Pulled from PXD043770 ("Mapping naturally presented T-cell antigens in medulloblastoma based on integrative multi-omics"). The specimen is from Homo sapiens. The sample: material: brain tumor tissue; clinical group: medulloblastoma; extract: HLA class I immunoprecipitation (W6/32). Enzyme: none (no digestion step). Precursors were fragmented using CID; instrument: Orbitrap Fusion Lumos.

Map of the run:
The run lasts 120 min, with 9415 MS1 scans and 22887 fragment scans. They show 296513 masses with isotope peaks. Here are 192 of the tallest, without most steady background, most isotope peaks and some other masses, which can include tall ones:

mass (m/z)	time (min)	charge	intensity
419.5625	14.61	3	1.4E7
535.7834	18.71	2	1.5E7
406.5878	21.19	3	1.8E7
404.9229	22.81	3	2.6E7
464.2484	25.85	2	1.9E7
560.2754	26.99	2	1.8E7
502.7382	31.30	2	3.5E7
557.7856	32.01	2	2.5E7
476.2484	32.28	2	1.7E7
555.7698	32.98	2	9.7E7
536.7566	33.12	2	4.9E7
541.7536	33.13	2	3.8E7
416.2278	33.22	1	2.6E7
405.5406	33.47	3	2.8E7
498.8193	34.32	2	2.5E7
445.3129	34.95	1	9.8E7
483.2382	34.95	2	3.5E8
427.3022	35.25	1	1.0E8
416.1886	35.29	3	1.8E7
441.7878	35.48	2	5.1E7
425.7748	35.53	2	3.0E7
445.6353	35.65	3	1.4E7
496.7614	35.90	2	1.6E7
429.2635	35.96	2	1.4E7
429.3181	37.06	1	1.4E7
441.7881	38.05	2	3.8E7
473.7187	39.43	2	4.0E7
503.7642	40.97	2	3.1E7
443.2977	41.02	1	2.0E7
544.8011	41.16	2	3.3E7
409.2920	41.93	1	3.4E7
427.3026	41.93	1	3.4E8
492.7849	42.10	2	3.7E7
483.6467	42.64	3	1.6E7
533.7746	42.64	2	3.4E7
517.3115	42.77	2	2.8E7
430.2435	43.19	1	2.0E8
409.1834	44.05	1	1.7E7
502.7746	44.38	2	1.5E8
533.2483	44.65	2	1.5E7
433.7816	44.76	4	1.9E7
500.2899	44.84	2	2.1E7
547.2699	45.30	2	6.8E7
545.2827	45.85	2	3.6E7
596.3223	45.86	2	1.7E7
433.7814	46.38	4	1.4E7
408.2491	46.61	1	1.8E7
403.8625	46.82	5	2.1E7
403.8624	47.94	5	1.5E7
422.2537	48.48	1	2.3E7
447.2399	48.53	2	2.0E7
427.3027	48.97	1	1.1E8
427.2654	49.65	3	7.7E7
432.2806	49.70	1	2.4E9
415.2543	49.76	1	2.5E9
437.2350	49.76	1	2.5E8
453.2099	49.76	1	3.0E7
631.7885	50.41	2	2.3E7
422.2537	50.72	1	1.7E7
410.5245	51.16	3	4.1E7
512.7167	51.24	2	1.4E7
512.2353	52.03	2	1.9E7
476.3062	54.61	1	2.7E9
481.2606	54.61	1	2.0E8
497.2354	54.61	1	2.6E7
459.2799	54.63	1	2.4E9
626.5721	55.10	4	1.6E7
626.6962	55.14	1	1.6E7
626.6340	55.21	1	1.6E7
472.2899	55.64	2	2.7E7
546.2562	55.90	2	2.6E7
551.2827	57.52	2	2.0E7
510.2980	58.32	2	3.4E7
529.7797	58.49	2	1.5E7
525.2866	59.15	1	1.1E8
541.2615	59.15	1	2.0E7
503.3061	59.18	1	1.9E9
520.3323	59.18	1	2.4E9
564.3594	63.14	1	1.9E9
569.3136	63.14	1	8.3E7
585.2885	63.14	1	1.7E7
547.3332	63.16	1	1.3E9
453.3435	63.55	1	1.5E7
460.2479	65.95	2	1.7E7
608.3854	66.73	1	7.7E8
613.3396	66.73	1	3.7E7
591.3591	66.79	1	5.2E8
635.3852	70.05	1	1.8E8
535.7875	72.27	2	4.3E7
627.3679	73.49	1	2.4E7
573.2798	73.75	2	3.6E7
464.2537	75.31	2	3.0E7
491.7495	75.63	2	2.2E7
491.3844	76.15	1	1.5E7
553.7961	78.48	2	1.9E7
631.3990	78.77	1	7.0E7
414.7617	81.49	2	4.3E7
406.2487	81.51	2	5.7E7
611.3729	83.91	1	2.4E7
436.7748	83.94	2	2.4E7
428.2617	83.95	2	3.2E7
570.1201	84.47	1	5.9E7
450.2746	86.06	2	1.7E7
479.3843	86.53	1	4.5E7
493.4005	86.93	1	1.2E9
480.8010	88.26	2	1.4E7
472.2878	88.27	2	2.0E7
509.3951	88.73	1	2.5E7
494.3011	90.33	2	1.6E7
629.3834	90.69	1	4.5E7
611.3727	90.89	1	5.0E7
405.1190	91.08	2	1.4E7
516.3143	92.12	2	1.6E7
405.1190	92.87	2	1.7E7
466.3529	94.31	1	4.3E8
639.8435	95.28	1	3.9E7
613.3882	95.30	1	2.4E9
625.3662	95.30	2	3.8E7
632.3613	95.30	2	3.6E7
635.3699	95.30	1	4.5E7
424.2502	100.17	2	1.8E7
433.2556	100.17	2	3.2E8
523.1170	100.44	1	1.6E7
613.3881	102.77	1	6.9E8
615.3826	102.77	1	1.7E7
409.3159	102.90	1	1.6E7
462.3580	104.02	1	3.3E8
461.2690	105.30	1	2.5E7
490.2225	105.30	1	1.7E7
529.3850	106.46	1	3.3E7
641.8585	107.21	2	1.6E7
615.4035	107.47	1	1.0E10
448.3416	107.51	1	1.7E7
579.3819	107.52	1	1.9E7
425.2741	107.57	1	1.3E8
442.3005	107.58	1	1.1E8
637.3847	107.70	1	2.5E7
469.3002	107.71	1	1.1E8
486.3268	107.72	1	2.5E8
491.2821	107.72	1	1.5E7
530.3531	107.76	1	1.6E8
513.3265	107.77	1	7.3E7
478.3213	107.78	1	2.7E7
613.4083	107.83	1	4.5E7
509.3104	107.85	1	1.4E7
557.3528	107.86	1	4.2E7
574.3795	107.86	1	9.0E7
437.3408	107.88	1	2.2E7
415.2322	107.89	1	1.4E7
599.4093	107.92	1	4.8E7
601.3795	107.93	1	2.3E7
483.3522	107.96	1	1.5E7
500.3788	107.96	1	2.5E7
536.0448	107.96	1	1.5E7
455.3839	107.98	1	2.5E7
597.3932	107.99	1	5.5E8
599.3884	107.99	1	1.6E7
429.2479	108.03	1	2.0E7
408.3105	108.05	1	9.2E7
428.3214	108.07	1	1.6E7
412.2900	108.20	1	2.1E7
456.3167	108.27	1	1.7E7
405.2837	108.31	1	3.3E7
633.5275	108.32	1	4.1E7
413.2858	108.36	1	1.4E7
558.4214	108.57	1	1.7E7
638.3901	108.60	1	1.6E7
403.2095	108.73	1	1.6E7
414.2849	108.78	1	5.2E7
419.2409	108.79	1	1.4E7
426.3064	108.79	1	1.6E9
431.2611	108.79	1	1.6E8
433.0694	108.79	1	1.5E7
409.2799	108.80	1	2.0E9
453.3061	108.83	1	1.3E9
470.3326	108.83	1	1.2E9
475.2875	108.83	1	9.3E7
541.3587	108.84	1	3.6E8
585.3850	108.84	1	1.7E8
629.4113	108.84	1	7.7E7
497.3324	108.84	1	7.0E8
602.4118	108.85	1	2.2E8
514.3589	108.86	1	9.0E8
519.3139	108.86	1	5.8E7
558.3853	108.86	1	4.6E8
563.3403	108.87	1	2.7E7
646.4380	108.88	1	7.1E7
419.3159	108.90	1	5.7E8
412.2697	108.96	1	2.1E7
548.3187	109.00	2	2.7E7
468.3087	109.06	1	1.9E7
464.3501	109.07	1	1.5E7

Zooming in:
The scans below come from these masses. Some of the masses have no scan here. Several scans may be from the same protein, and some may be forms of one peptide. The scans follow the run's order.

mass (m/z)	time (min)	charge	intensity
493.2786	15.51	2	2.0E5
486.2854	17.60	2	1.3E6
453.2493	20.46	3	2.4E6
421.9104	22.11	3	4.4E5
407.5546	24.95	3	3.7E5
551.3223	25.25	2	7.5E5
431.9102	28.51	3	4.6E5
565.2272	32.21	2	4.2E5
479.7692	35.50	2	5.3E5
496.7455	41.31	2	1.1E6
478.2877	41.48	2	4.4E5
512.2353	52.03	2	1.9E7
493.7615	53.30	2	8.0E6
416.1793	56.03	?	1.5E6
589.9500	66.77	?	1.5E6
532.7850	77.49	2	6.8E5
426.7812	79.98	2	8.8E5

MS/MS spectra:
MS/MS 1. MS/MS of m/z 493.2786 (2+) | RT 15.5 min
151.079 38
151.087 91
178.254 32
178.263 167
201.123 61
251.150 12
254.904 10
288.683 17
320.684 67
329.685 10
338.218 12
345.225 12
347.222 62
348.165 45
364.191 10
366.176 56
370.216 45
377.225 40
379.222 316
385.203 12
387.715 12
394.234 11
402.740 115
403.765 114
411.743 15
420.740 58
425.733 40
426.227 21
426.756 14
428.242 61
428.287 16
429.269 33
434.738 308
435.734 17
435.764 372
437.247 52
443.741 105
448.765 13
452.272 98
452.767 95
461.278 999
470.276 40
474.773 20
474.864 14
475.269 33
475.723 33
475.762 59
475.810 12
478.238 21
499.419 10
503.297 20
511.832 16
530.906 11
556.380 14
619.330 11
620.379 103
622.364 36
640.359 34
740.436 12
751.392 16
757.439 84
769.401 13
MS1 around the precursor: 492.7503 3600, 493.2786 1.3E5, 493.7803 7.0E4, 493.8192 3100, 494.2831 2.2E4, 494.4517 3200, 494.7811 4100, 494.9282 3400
Likeliest peptide: DIHKKM[+15.9949]VV (secure, 99%)
Source protein: Calcineurin subunit B type 1 (PPP3R1, P63098)
Fragment annotation:
ion	m/z
parent-CH4SO++	461.278
y7++	435.764
y6++	379.222
b7++	434.738
y7-CH4SO++	403.765
y5	620.379
y6	757.439
y6-CH4SO++	347.222
a2	201.123
b3	366.176
b3-H2O	348.165
b7-H2O++	425.733
b5	622.364
b7-NH3++	426.227
internal KKM[+15.9949]V	503.297
b6-H2O	751.392
y4-CH4SO	428.287
y5-CH4SO	556.380
b6	769.401
b6++	385.203
y3	364.191

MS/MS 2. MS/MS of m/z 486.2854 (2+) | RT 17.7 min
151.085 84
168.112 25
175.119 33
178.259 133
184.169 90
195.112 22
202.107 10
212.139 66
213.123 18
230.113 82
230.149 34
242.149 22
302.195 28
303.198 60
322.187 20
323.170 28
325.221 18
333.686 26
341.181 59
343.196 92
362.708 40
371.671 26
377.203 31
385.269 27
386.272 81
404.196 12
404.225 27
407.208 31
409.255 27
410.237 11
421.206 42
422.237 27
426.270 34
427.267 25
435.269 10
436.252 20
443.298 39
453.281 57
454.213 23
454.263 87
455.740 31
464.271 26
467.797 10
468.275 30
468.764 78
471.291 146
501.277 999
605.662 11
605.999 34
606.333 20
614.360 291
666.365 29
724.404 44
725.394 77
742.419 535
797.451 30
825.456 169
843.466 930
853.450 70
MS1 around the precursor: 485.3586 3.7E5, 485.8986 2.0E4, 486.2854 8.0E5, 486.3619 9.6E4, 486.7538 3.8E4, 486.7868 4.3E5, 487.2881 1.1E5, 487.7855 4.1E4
Likeliest peptide: KTQIPTQR (secure, 99%)
Source protein: Proteasome subunit alpha type-1 (PSMA1, P25786)
Fragment annotation:
ion	m/z
y4	501.277
y7	843.466
y6	742.419
y5	614.360
y7-H2O	825.456
b4	471.291
internal TQI	343.196
b4-NH3	454.263
internal TQ	230.113
y6-NH3	725.394
b2-H2O	212.139
b3-NH3	341.181
b4-H2O	453.281
y6-H2O	724.404
y6-H2O++	362.708
a4	443.298
b2	230.149
y1	175.119
b7	797.451
y7++	422.237
y3	404.225
internal QI	242.149
b2-NH3	213.123

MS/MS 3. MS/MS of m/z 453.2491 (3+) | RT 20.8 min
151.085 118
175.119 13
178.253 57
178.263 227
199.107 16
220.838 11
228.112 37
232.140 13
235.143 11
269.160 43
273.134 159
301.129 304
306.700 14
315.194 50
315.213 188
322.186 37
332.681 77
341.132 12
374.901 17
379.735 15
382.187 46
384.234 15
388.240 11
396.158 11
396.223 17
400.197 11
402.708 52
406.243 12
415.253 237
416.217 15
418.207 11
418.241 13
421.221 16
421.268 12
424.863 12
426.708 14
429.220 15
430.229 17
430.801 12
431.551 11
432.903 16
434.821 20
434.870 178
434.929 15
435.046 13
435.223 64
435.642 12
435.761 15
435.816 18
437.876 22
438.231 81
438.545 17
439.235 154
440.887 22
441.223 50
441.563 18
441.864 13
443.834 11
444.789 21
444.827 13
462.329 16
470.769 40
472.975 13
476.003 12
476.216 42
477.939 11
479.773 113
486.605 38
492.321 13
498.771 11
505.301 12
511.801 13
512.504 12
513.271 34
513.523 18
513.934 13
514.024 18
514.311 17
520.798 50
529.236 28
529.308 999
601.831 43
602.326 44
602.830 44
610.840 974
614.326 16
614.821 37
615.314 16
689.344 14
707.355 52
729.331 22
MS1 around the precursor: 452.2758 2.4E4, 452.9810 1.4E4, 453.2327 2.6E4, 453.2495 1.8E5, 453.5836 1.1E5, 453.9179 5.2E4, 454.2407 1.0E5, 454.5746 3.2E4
Likeliest peptide: HYVEAEKLRGR (secure, 99%)
Source protein: Homeobox protein SIX1 (SIX1, Q15475)
Fragment annotation:
ion	m/z
y9++	529.308
y10++	610.840
b2	301.129
y7++	415.253
y5++	315.213
a2	273.134
y8++	479.773
y9-NH3++	520.798
b3-H2O	382.187
y10-NH3++ 13C	602.830
y10-NH3++	602.326
y10-H2O++	601.831
y8-H2O++	470.769
b4	529.236
y6++	379.735
y5-NH3++	306.700
y2	232.140
y1	175.119
y7-H2O++	406.243
b3	400.197
y3	388.240

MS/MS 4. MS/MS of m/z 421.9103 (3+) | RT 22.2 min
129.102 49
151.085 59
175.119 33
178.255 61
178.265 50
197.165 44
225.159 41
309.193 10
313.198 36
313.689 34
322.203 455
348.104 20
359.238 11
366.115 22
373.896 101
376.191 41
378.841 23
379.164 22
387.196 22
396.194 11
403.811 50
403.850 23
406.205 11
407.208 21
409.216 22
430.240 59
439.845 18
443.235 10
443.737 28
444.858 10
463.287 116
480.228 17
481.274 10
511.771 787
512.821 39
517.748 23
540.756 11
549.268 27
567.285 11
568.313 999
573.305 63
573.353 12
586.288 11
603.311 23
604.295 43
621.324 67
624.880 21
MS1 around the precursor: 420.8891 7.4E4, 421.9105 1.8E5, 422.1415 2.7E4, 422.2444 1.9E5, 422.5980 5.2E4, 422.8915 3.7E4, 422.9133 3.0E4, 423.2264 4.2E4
Likeliest peptide: KLYSEQRAIR (secure, 99%)
Source protein: Syntaxin-18 (STX18, Q9P2W9)
Fragment annotation:
ion	m/z
y9++	568.313
y8++	511.771
y5++	322.203
b5	621.324
y7++	430.240
b5-NH3	604.295
b2-NH3	225.159
y5-NH3++	313.689
y1	175.119
b5-H2O	603.311
y3	359.238

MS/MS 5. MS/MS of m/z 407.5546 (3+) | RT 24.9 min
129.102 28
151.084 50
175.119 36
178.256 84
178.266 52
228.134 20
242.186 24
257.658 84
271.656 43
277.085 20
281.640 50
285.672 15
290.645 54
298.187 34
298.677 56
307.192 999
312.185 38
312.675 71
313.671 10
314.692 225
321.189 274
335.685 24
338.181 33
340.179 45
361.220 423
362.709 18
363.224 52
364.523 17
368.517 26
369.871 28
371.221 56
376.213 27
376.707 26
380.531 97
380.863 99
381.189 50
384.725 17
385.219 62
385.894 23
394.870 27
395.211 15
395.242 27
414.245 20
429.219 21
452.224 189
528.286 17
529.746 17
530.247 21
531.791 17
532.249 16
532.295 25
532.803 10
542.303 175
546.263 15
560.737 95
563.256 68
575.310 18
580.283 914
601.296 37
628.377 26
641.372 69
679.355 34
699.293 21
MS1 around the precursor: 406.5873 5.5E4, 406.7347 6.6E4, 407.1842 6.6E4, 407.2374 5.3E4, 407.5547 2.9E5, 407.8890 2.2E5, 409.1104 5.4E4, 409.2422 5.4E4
Likeliest peptide: ASRNIVQNYR (secure, 99%)
Source protein: Sideroflexin-3 (SFXN3, Q9BWM7)
Fragment annotation:
ion	m/z
y4	580.283
b6++	321.189
y3	452.224
b5	542.303
b6-NH3++	312.675
b6	641.372
y4-NH3	563.256
b7++	385.219
y4++	290.645
y5++	340.179
b5++	271.656
b6-H2O++	312.185
y1	175.119
y5	679.355
y2	338.181
b7-H2O++	376.213
b7-NH3++	376.707
b4	429.219
internal NI	228.134
y9++	575.310
y8++	531.791

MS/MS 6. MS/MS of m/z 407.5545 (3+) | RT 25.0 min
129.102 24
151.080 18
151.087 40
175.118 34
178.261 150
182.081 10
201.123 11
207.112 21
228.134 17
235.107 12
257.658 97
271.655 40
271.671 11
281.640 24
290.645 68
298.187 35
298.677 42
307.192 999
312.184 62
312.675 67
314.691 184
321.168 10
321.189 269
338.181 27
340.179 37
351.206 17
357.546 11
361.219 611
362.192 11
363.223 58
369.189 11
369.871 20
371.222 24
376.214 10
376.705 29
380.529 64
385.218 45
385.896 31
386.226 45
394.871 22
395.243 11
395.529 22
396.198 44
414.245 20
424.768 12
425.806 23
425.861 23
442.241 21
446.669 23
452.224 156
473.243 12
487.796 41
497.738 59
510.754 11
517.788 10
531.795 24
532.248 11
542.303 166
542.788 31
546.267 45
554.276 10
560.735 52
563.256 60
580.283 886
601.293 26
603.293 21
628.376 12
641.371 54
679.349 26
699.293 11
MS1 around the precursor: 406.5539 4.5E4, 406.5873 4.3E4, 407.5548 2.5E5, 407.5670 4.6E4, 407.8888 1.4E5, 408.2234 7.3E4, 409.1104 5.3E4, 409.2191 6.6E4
Same precursor as scan 5 and at about the same time. The peaks in common include that scan's y1, y2, y3, y4, y4++, y5, y5++ and y8++.
Likeliest peptide: ASRNIVQNYR (secure, 99%)
Source protein: Sideroflexin-3 (SFXN3, Q9BWM7)
Fragment annotation:
ion	m/z
y4	580.283
b6++	321.189
b5	542.303
y3	452.224
y4++	290.645
b6-NH3++	312.675
b6-H2O++	312.184
y4-NH3	563.256
b6	641.371
b7++	385.218
b5++	271.655
y5++	340.179
y1	175.118
b7-NH3++	376.705
y2	338.181
y5	679.349
y8++	531.795
b8++	442.241
b7-H2O++	376.214

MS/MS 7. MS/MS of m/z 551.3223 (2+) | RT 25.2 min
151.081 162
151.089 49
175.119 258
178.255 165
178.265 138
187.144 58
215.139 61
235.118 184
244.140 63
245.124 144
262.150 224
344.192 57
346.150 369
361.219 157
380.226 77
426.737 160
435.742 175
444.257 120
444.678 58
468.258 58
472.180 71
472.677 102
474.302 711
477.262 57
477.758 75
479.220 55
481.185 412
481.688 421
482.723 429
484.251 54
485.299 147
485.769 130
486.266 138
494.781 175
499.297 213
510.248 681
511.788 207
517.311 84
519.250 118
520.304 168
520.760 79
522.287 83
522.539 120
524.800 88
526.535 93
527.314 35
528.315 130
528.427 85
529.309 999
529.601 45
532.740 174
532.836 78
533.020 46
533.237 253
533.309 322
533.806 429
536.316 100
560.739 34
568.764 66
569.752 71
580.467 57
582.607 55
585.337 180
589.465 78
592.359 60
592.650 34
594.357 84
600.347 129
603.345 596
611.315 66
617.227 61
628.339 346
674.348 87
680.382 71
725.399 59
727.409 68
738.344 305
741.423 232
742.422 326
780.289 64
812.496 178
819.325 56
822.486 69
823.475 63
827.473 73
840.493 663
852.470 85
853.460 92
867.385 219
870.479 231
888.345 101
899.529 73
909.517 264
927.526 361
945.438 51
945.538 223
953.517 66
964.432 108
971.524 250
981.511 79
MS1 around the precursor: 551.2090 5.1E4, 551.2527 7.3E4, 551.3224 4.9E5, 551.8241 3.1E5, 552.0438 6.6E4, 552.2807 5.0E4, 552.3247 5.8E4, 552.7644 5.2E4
Likeliest peptide: ITQRELVSR (secure, 99%)
Source protein: Prohibitin 1 (PHB1, P35232)
Fragment annotation:
ion	m/z
y4	474.302
b7	840.493
y5	603.345
b8	927.526
b5	628.339
y6-NH3	742.422
b8-H2O	909.517
y1	175.119
y8-NH3	971.524
b6	741.423
y7-NH3	870.479
y2	262.150
b4	499.297
y5-H2O	585.337
a7	812.496
y7-NH3++	435.742
y8++	494.781
y3	361.219
y2-NH3	245.124
y8-NH3++	486.266
y8-H2O++	485.769
a5	600.347
y7++	444.257
y6++	380.226
a8	899.529
b7-H2O	822.486
b5-NH3	611.315
y2-H2O	244.140
b2	215.139
a2	187.144
y3-NH3	344.192

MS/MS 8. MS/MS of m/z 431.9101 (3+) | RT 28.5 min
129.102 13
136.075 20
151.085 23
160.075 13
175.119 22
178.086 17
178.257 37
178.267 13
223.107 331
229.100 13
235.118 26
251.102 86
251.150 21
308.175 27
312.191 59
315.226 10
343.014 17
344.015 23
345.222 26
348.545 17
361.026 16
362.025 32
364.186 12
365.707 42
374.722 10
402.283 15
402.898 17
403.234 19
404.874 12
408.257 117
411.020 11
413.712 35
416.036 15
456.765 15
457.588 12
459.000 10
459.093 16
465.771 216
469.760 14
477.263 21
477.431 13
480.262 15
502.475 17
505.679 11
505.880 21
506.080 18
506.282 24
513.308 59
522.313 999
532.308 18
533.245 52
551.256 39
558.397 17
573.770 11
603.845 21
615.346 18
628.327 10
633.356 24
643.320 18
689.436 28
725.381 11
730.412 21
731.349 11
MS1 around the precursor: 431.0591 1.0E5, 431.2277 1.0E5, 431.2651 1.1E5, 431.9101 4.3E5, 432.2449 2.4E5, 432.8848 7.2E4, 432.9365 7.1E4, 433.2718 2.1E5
Likeliest peptide: SYIDGEKVVKR (secure, 99%)
Source protein: Sorbin and SH3 domain-containing protein 1 (SORBS1, Q9BX66)
Fragment annotation:
ion	m/z
y9++	522.313
a2	223.107
y8++	465.771
y7++	408.257
b2	251.102
y9-H2O++	513.308
y1	175.119
y10++	603.845
imm Y	136.075
y10+++ 13C	403.234
y9+++	348.545
y10+++	402.898
y3	402.283
y8-H2O++	456.765
b3	364.186
y5++	315.226

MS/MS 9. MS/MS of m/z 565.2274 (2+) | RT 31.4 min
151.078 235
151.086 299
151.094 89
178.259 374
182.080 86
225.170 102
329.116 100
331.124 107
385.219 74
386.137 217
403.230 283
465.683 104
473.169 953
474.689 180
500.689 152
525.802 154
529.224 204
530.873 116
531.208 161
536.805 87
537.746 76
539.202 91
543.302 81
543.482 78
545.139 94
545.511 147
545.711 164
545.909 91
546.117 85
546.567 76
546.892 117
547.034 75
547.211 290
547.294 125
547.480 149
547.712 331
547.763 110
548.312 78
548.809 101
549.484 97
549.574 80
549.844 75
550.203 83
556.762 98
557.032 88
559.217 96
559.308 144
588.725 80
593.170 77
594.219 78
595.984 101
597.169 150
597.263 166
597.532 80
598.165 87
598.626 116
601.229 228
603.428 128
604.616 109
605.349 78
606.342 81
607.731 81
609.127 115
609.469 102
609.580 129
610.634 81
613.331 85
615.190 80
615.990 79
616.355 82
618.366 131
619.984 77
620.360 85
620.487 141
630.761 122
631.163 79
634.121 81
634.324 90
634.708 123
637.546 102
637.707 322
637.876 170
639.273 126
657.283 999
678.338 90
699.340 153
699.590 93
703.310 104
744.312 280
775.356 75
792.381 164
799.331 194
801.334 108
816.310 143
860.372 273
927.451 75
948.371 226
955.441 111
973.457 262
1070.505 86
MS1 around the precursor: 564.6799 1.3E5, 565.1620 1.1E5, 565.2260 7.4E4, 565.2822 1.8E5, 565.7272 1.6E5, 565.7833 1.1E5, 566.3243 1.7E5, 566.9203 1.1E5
Likeliest peptide: QSDPTQSGM[+15.9949]Y (secure, 99%)
Source protein: HMG box-containing protein 1 (HBP1, O60381)
Fragment annotation:
ion	m/z
b6	657.283
y4	473.169
b7	744.312
y5	601.229
b9	948.371
y3	386.137
b5	529.224
y7	799.331
b6-H2O	639.273
b8	801.334
b3	331.124
y2	329.116
y1	182.080

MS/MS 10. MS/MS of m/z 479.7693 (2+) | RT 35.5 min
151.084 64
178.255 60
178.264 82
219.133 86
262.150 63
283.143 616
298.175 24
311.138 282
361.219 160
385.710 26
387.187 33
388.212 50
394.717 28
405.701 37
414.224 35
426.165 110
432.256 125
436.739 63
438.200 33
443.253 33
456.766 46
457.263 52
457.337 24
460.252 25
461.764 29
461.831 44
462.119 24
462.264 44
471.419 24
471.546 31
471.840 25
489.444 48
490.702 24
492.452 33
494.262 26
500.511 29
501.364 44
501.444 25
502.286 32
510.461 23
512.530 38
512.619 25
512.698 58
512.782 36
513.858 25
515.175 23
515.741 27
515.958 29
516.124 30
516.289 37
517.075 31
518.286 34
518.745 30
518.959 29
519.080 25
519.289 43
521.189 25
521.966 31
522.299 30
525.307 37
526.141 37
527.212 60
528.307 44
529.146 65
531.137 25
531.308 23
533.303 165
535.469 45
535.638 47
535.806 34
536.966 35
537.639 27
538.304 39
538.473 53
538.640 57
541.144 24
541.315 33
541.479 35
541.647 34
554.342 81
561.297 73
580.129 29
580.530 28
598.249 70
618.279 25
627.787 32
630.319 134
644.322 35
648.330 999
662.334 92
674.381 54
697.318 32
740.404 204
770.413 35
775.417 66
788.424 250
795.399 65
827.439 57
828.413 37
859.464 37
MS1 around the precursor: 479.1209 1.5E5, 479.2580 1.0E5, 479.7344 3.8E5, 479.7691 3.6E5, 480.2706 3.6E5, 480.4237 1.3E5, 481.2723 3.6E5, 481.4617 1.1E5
Likeliest peptide: VANLRGESL (secure, 99%)
Source protein: Arrestin domain-containing protein 3 (ARRDC3, Q96B67)
Fragment annotation:
ion	m/z
y7	788.424
b7	740.404
y2	219.133
b5	554.342
y5	561.297
b8	827.439
y6	674.381
y8	859.464
b8++	414.224
y7-H2O	770.413
y4-H2O	387.187
y7++	394.717
y7-H2O++	385.710
Looks chimeric with: YFDTAVSR (2+, m/z 479.73): y2 262.150, b2 311.138, y3 361.219, b3 426.165, y4 432.256, b4 527.212, y5 533.303, b5 598.249, y6 648.330, b6 697.318, y7 795.399

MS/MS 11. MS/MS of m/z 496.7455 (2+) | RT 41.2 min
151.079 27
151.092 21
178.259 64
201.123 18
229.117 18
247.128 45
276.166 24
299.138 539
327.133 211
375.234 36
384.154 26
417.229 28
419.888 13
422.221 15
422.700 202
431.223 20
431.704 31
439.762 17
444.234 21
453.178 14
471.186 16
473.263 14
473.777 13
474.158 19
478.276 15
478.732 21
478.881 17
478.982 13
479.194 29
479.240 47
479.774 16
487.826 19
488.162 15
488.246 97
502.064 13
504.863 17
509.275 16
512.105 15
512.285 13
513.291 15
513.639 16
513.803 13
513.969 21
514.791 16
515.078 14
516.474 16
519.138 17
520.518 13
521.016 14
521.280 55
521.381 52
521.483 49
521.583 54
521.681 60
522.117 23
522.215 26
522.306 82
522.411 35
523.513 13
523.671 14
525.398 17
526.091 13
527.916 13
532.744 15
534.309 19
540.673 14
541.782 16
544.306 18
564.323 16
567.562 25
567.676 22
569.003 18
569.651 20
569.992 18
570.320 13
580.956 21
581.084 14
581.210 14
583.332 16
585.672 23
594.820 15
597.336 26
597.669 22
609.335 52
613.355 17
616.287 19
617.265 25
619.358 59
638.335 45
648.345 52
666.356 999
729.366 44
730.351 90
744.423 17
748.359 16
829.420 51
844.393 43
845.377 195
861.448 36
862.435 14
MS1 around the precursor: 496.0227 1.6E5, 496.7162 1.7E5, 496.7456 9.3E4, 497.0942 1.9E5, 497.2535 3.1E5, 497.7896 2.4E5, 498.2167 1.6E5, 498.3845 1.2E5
Likeliest peptide: YYGSFVTR (secure, 99%)
Source protein: Eukaryotic translation initiation factor 3 subunit H (EIF3H, O15372)
Fragment annotation:
ion	m/z
y6	666.356
a2	299.138
b2	327.133
y4	522.306
y6-H2O	648.345
y5	609.335
y7	829.420
y3	375.234
b3	384.154
y2	276.166
internal VT	201.123
b4	471.186
b4-H2O	453.178

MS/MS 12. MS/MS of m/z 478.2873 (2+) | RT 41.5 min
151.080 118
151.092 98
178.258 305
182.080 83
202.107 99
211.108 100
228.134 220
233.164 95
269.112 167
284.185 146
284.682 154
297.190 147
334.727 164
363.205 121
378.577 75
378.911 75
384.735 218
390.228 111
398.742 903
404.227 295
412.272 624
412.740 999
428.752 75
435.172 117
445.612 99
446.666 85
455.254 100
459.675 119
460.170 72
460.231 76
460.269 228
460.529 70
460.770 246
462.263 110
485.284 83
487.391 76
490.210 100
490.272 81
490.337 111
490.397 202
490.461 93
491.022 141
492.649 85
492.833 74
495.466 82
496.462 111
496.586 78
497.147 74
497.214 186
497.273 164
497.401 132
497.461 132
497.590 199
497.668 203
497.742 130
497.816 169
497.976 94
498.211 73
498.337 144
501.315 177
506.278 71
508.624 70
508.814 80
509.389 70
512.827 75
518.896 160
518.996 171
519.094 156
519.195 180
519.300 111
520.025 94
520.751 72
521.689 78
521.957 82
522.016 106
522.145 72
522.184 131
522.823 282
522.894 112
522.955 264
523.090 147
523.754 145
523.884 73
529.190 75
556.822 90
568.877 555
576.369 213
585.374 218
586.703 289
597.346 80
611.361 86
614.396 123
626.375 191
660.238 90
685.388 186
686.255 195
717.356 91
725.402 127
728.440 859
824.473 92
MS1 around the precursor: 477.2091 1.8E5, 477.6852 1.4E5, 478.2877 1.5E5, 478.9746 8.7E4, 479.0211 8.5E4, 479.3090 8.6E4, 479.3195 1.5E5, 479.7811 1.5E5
Likeliest peptide: VQNIRNVL (secure, 99%)
Source protein: E3 ubiquitin-protein ligase HERC2 (HERC2, O95714) (or a close relative)
Fragment annotation:
ion	m/z
b7++	412.740
y6	728.440
b7-NH3++	404.227
b2	228.134
y4	501.315
b6	725.402
y5	614.396
b6++	363.205
b2-NH3	211.108
b7	824.473
b5	611.361
y7++	428.752

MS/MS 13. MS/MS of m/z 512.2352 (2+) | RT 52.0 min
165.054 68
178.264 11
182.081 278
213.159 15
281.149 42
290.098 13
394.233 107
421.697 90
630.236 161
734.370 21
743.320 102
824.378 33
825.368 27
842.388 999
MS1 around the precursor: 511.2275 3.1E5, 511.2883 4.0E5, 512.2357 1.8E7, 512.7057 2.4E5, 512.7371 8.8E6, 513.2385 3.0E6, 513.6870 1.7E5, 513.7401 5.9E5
Likeliest peptide: SSDPDQLVY (secure, 99%)
Source protein: Integrin alpha-7 (ITGA7, Q13683)
Fragment annotation:
ion	m/z
b8	842.388
y1	182.081
b6	630.236
y3	394.233
b7	743.320
y2	281.149
b8-H2O	824.378
b8-NH3	825.368
y6	734.370
internal LV	213.159
b3	290.098

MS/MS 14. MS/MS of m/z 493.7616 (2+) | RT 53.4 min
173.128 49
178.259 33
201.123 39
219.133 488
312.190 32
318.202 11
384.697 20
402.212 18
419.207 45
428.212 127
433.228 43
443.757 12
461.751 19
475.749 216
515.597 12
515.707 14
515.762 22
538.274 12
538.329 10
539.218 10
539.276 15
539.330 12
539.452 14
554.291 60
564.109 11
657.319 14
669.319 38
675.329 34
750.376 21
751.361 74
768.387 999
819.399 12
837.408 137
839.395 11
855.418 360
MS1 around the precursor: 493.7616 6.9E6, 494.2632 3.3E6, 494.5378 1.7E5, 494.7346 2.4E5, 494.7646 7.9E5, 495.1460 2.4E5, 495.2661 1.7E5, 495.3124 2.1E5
Likeliest peptide: LSVQDQPSL (uncertain, 45%) / QSPENLVSL (outside chance, 10%) / LSVQDPQSL (outside chance, 5%)
Source protein: CCR4-NOT transcription complex subunit 4 (CNOT4, O95628), if the peptide is right
Fragment annotation, taking the likeliest candidate:
ion	m/z
b7	768.387
y2	219.133
b8	855.418
b8-H2O	837.408
b7-NH3	751.361
a2	173.128
b2	201.123
y6-H2O	669.319
b7-H2O	750.376

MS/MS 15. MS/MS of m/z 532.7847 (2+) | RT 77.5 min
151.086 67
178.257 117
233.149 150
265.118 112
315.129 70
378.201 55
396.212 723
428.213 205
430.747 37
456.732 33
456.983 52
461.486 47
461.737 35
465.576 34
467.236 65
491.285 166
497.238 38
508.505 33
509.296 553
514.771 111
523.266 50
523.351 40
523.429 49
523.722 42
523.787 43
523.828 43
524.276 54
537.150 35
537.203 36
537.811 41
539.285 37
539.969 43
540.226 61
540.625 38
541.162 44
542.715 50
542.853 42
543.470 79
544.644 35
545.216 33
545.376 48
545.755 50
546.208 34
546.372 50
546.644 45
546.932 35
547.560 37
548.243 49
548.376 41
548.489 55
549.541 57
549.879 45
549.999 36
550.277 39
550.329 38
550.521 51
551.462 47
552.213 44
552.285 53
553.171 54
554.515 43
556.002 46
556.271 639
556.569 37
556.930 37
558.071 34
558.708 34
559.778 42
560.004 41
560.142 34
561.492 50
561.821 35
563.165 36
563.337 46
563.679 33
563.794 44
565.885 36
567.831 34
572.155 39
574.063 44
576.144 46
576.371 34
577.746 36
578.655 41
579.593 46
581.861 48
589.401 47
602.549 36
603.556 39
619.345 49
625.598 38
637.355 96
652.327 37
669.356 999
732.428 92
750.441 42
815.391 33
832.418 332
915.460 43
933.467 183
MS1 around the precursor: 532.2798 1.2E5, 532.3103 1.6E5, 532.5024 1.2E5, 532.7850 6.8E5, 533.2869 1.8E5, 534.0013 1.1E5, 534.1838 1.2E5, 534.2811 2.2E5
Likeliest peptide: DAQLQIYTL (secure, 99%)
Source protein: Regulator of G-protein signaling 17 (RGS17, Q9UGC6) (or a close relative)
Fragment annotation:
ion	m/z
b6	669.356
y3	396.212
b5	556.271
y4	509.296
b7	832.418
b4	428.213
b8	933.467
y4-H2O	491.285
y2	233.149
internal YT	265.118
y5	637.355
y6-H2O	732.428
b3	315.129
y3-H2O	378.201
y5-H2O	619.345
b8-H2O	915.460
y6	750.441
b6-NH3	652.327
b7-NH3	815.391

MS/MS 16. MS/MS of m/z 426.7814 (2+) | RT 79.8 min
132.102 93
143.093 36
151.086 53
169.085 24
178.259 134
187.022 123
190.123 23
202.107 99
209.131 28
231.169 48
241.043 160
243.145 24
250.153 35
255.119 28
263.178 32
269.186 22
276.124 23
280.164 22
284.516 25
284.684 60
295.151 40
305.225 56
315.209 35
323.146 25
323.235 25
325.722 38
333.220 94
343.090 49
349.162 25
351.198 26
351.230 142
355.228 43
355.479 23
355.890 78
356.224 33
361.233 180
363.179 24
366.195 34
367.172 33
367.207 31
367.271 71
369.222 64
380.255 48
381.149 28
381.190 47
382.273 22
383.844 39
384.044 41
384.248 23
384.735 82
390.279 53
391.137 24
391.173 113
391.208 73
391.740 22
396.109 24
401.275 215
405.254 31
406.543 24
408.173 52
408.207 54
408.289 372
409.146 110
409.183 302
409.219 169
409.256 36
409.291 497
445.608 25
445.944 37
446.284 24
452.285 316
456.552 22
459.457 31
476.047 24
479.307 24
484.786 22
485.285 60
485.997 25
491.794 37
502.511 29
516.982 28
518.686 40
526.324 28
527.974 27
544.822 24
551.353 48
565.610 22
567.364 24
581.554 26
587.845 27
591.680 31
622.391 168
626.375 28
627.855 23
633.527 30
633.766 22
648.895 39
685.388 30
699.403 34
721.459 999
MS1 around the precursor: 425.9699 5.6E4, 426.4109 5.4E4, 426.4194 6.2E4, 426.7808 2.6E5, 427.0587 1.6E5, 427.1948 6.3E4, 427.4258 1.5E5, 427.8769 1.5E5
Likeliest peptide: LPAGIVAVL (uncertain, 60%) / PLQLLGVL (outside chance, 20%) / PLLQGLVL (outside chance, 10%) / PLLGAGLVL (outside chance, 5%)
More than one peptide fits the precursor and some of the fragments.
Source protein: Protein ecdysoneless homolog (ECD, O95905), if the peptide is right
Fragment annotation, taking the likeliest candidate:
ion	m/z
b8	721.459
b5	452.285
y4	401.275
b7	622.391
y1	132.102
b6	551.353
y2	231.169

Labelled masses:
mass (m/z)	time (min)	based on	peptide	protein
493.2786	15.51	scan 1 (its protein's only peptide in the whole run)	DIHKKM[+15.9949]VV	PPP3R1 (rests on one peptide)
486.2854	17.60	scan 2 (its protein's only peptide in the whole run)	KTQIPTQR	PSMA1 (rests on one peptide)
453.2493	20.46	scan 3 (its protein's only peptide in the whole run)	HYVEAEKLRGR	SIX1 (rests on one peptide)
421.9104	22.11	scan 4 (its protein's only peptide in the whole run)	KLYSEQRAIR	STX18 (rests on one peptide)
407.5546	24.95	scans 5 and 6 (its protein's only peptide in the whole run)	ASRNIVQNYR	SFXN3 (rests on one peptide)
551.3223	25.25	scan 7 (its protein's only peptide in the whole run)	ITQRELVSR	PHB1 (rests on one peptide)
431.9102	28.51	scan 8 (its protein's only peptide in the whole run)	SYIDGEKVVKR	SORBS1 (rests on one peptide)
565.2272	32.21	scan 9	QSDPTQSGM[+15.9949]Y	HBP1
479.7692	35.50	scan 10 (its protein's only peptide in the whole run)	VANLRGESL	ARRDC3 (rests on one peptide)
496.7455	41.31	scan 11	YYGSFVTR	EIF3H
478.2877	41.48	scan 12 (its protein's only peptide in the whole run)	VQNIRNVL	HERC2 (or a close relative) (rests on one peptide)
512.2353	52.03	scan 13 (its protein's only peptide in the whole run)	SSDPDQLVY	ITGA7 (rests on one peptide)
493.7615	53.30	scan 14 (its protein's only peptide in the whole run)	LSVQDQPSL (only a guess)	CNOT4, if the peptide is right (rests on one peptide)
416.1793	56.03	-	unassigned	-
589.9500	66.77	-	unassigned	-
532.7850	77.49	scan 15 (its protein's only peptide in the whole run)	DAQLQIYTL	RGS17 (or a close relative) (rests on one peptide)
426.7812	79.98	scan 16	LPAGIVAVL (uncertain)	ECD, if the peptide is right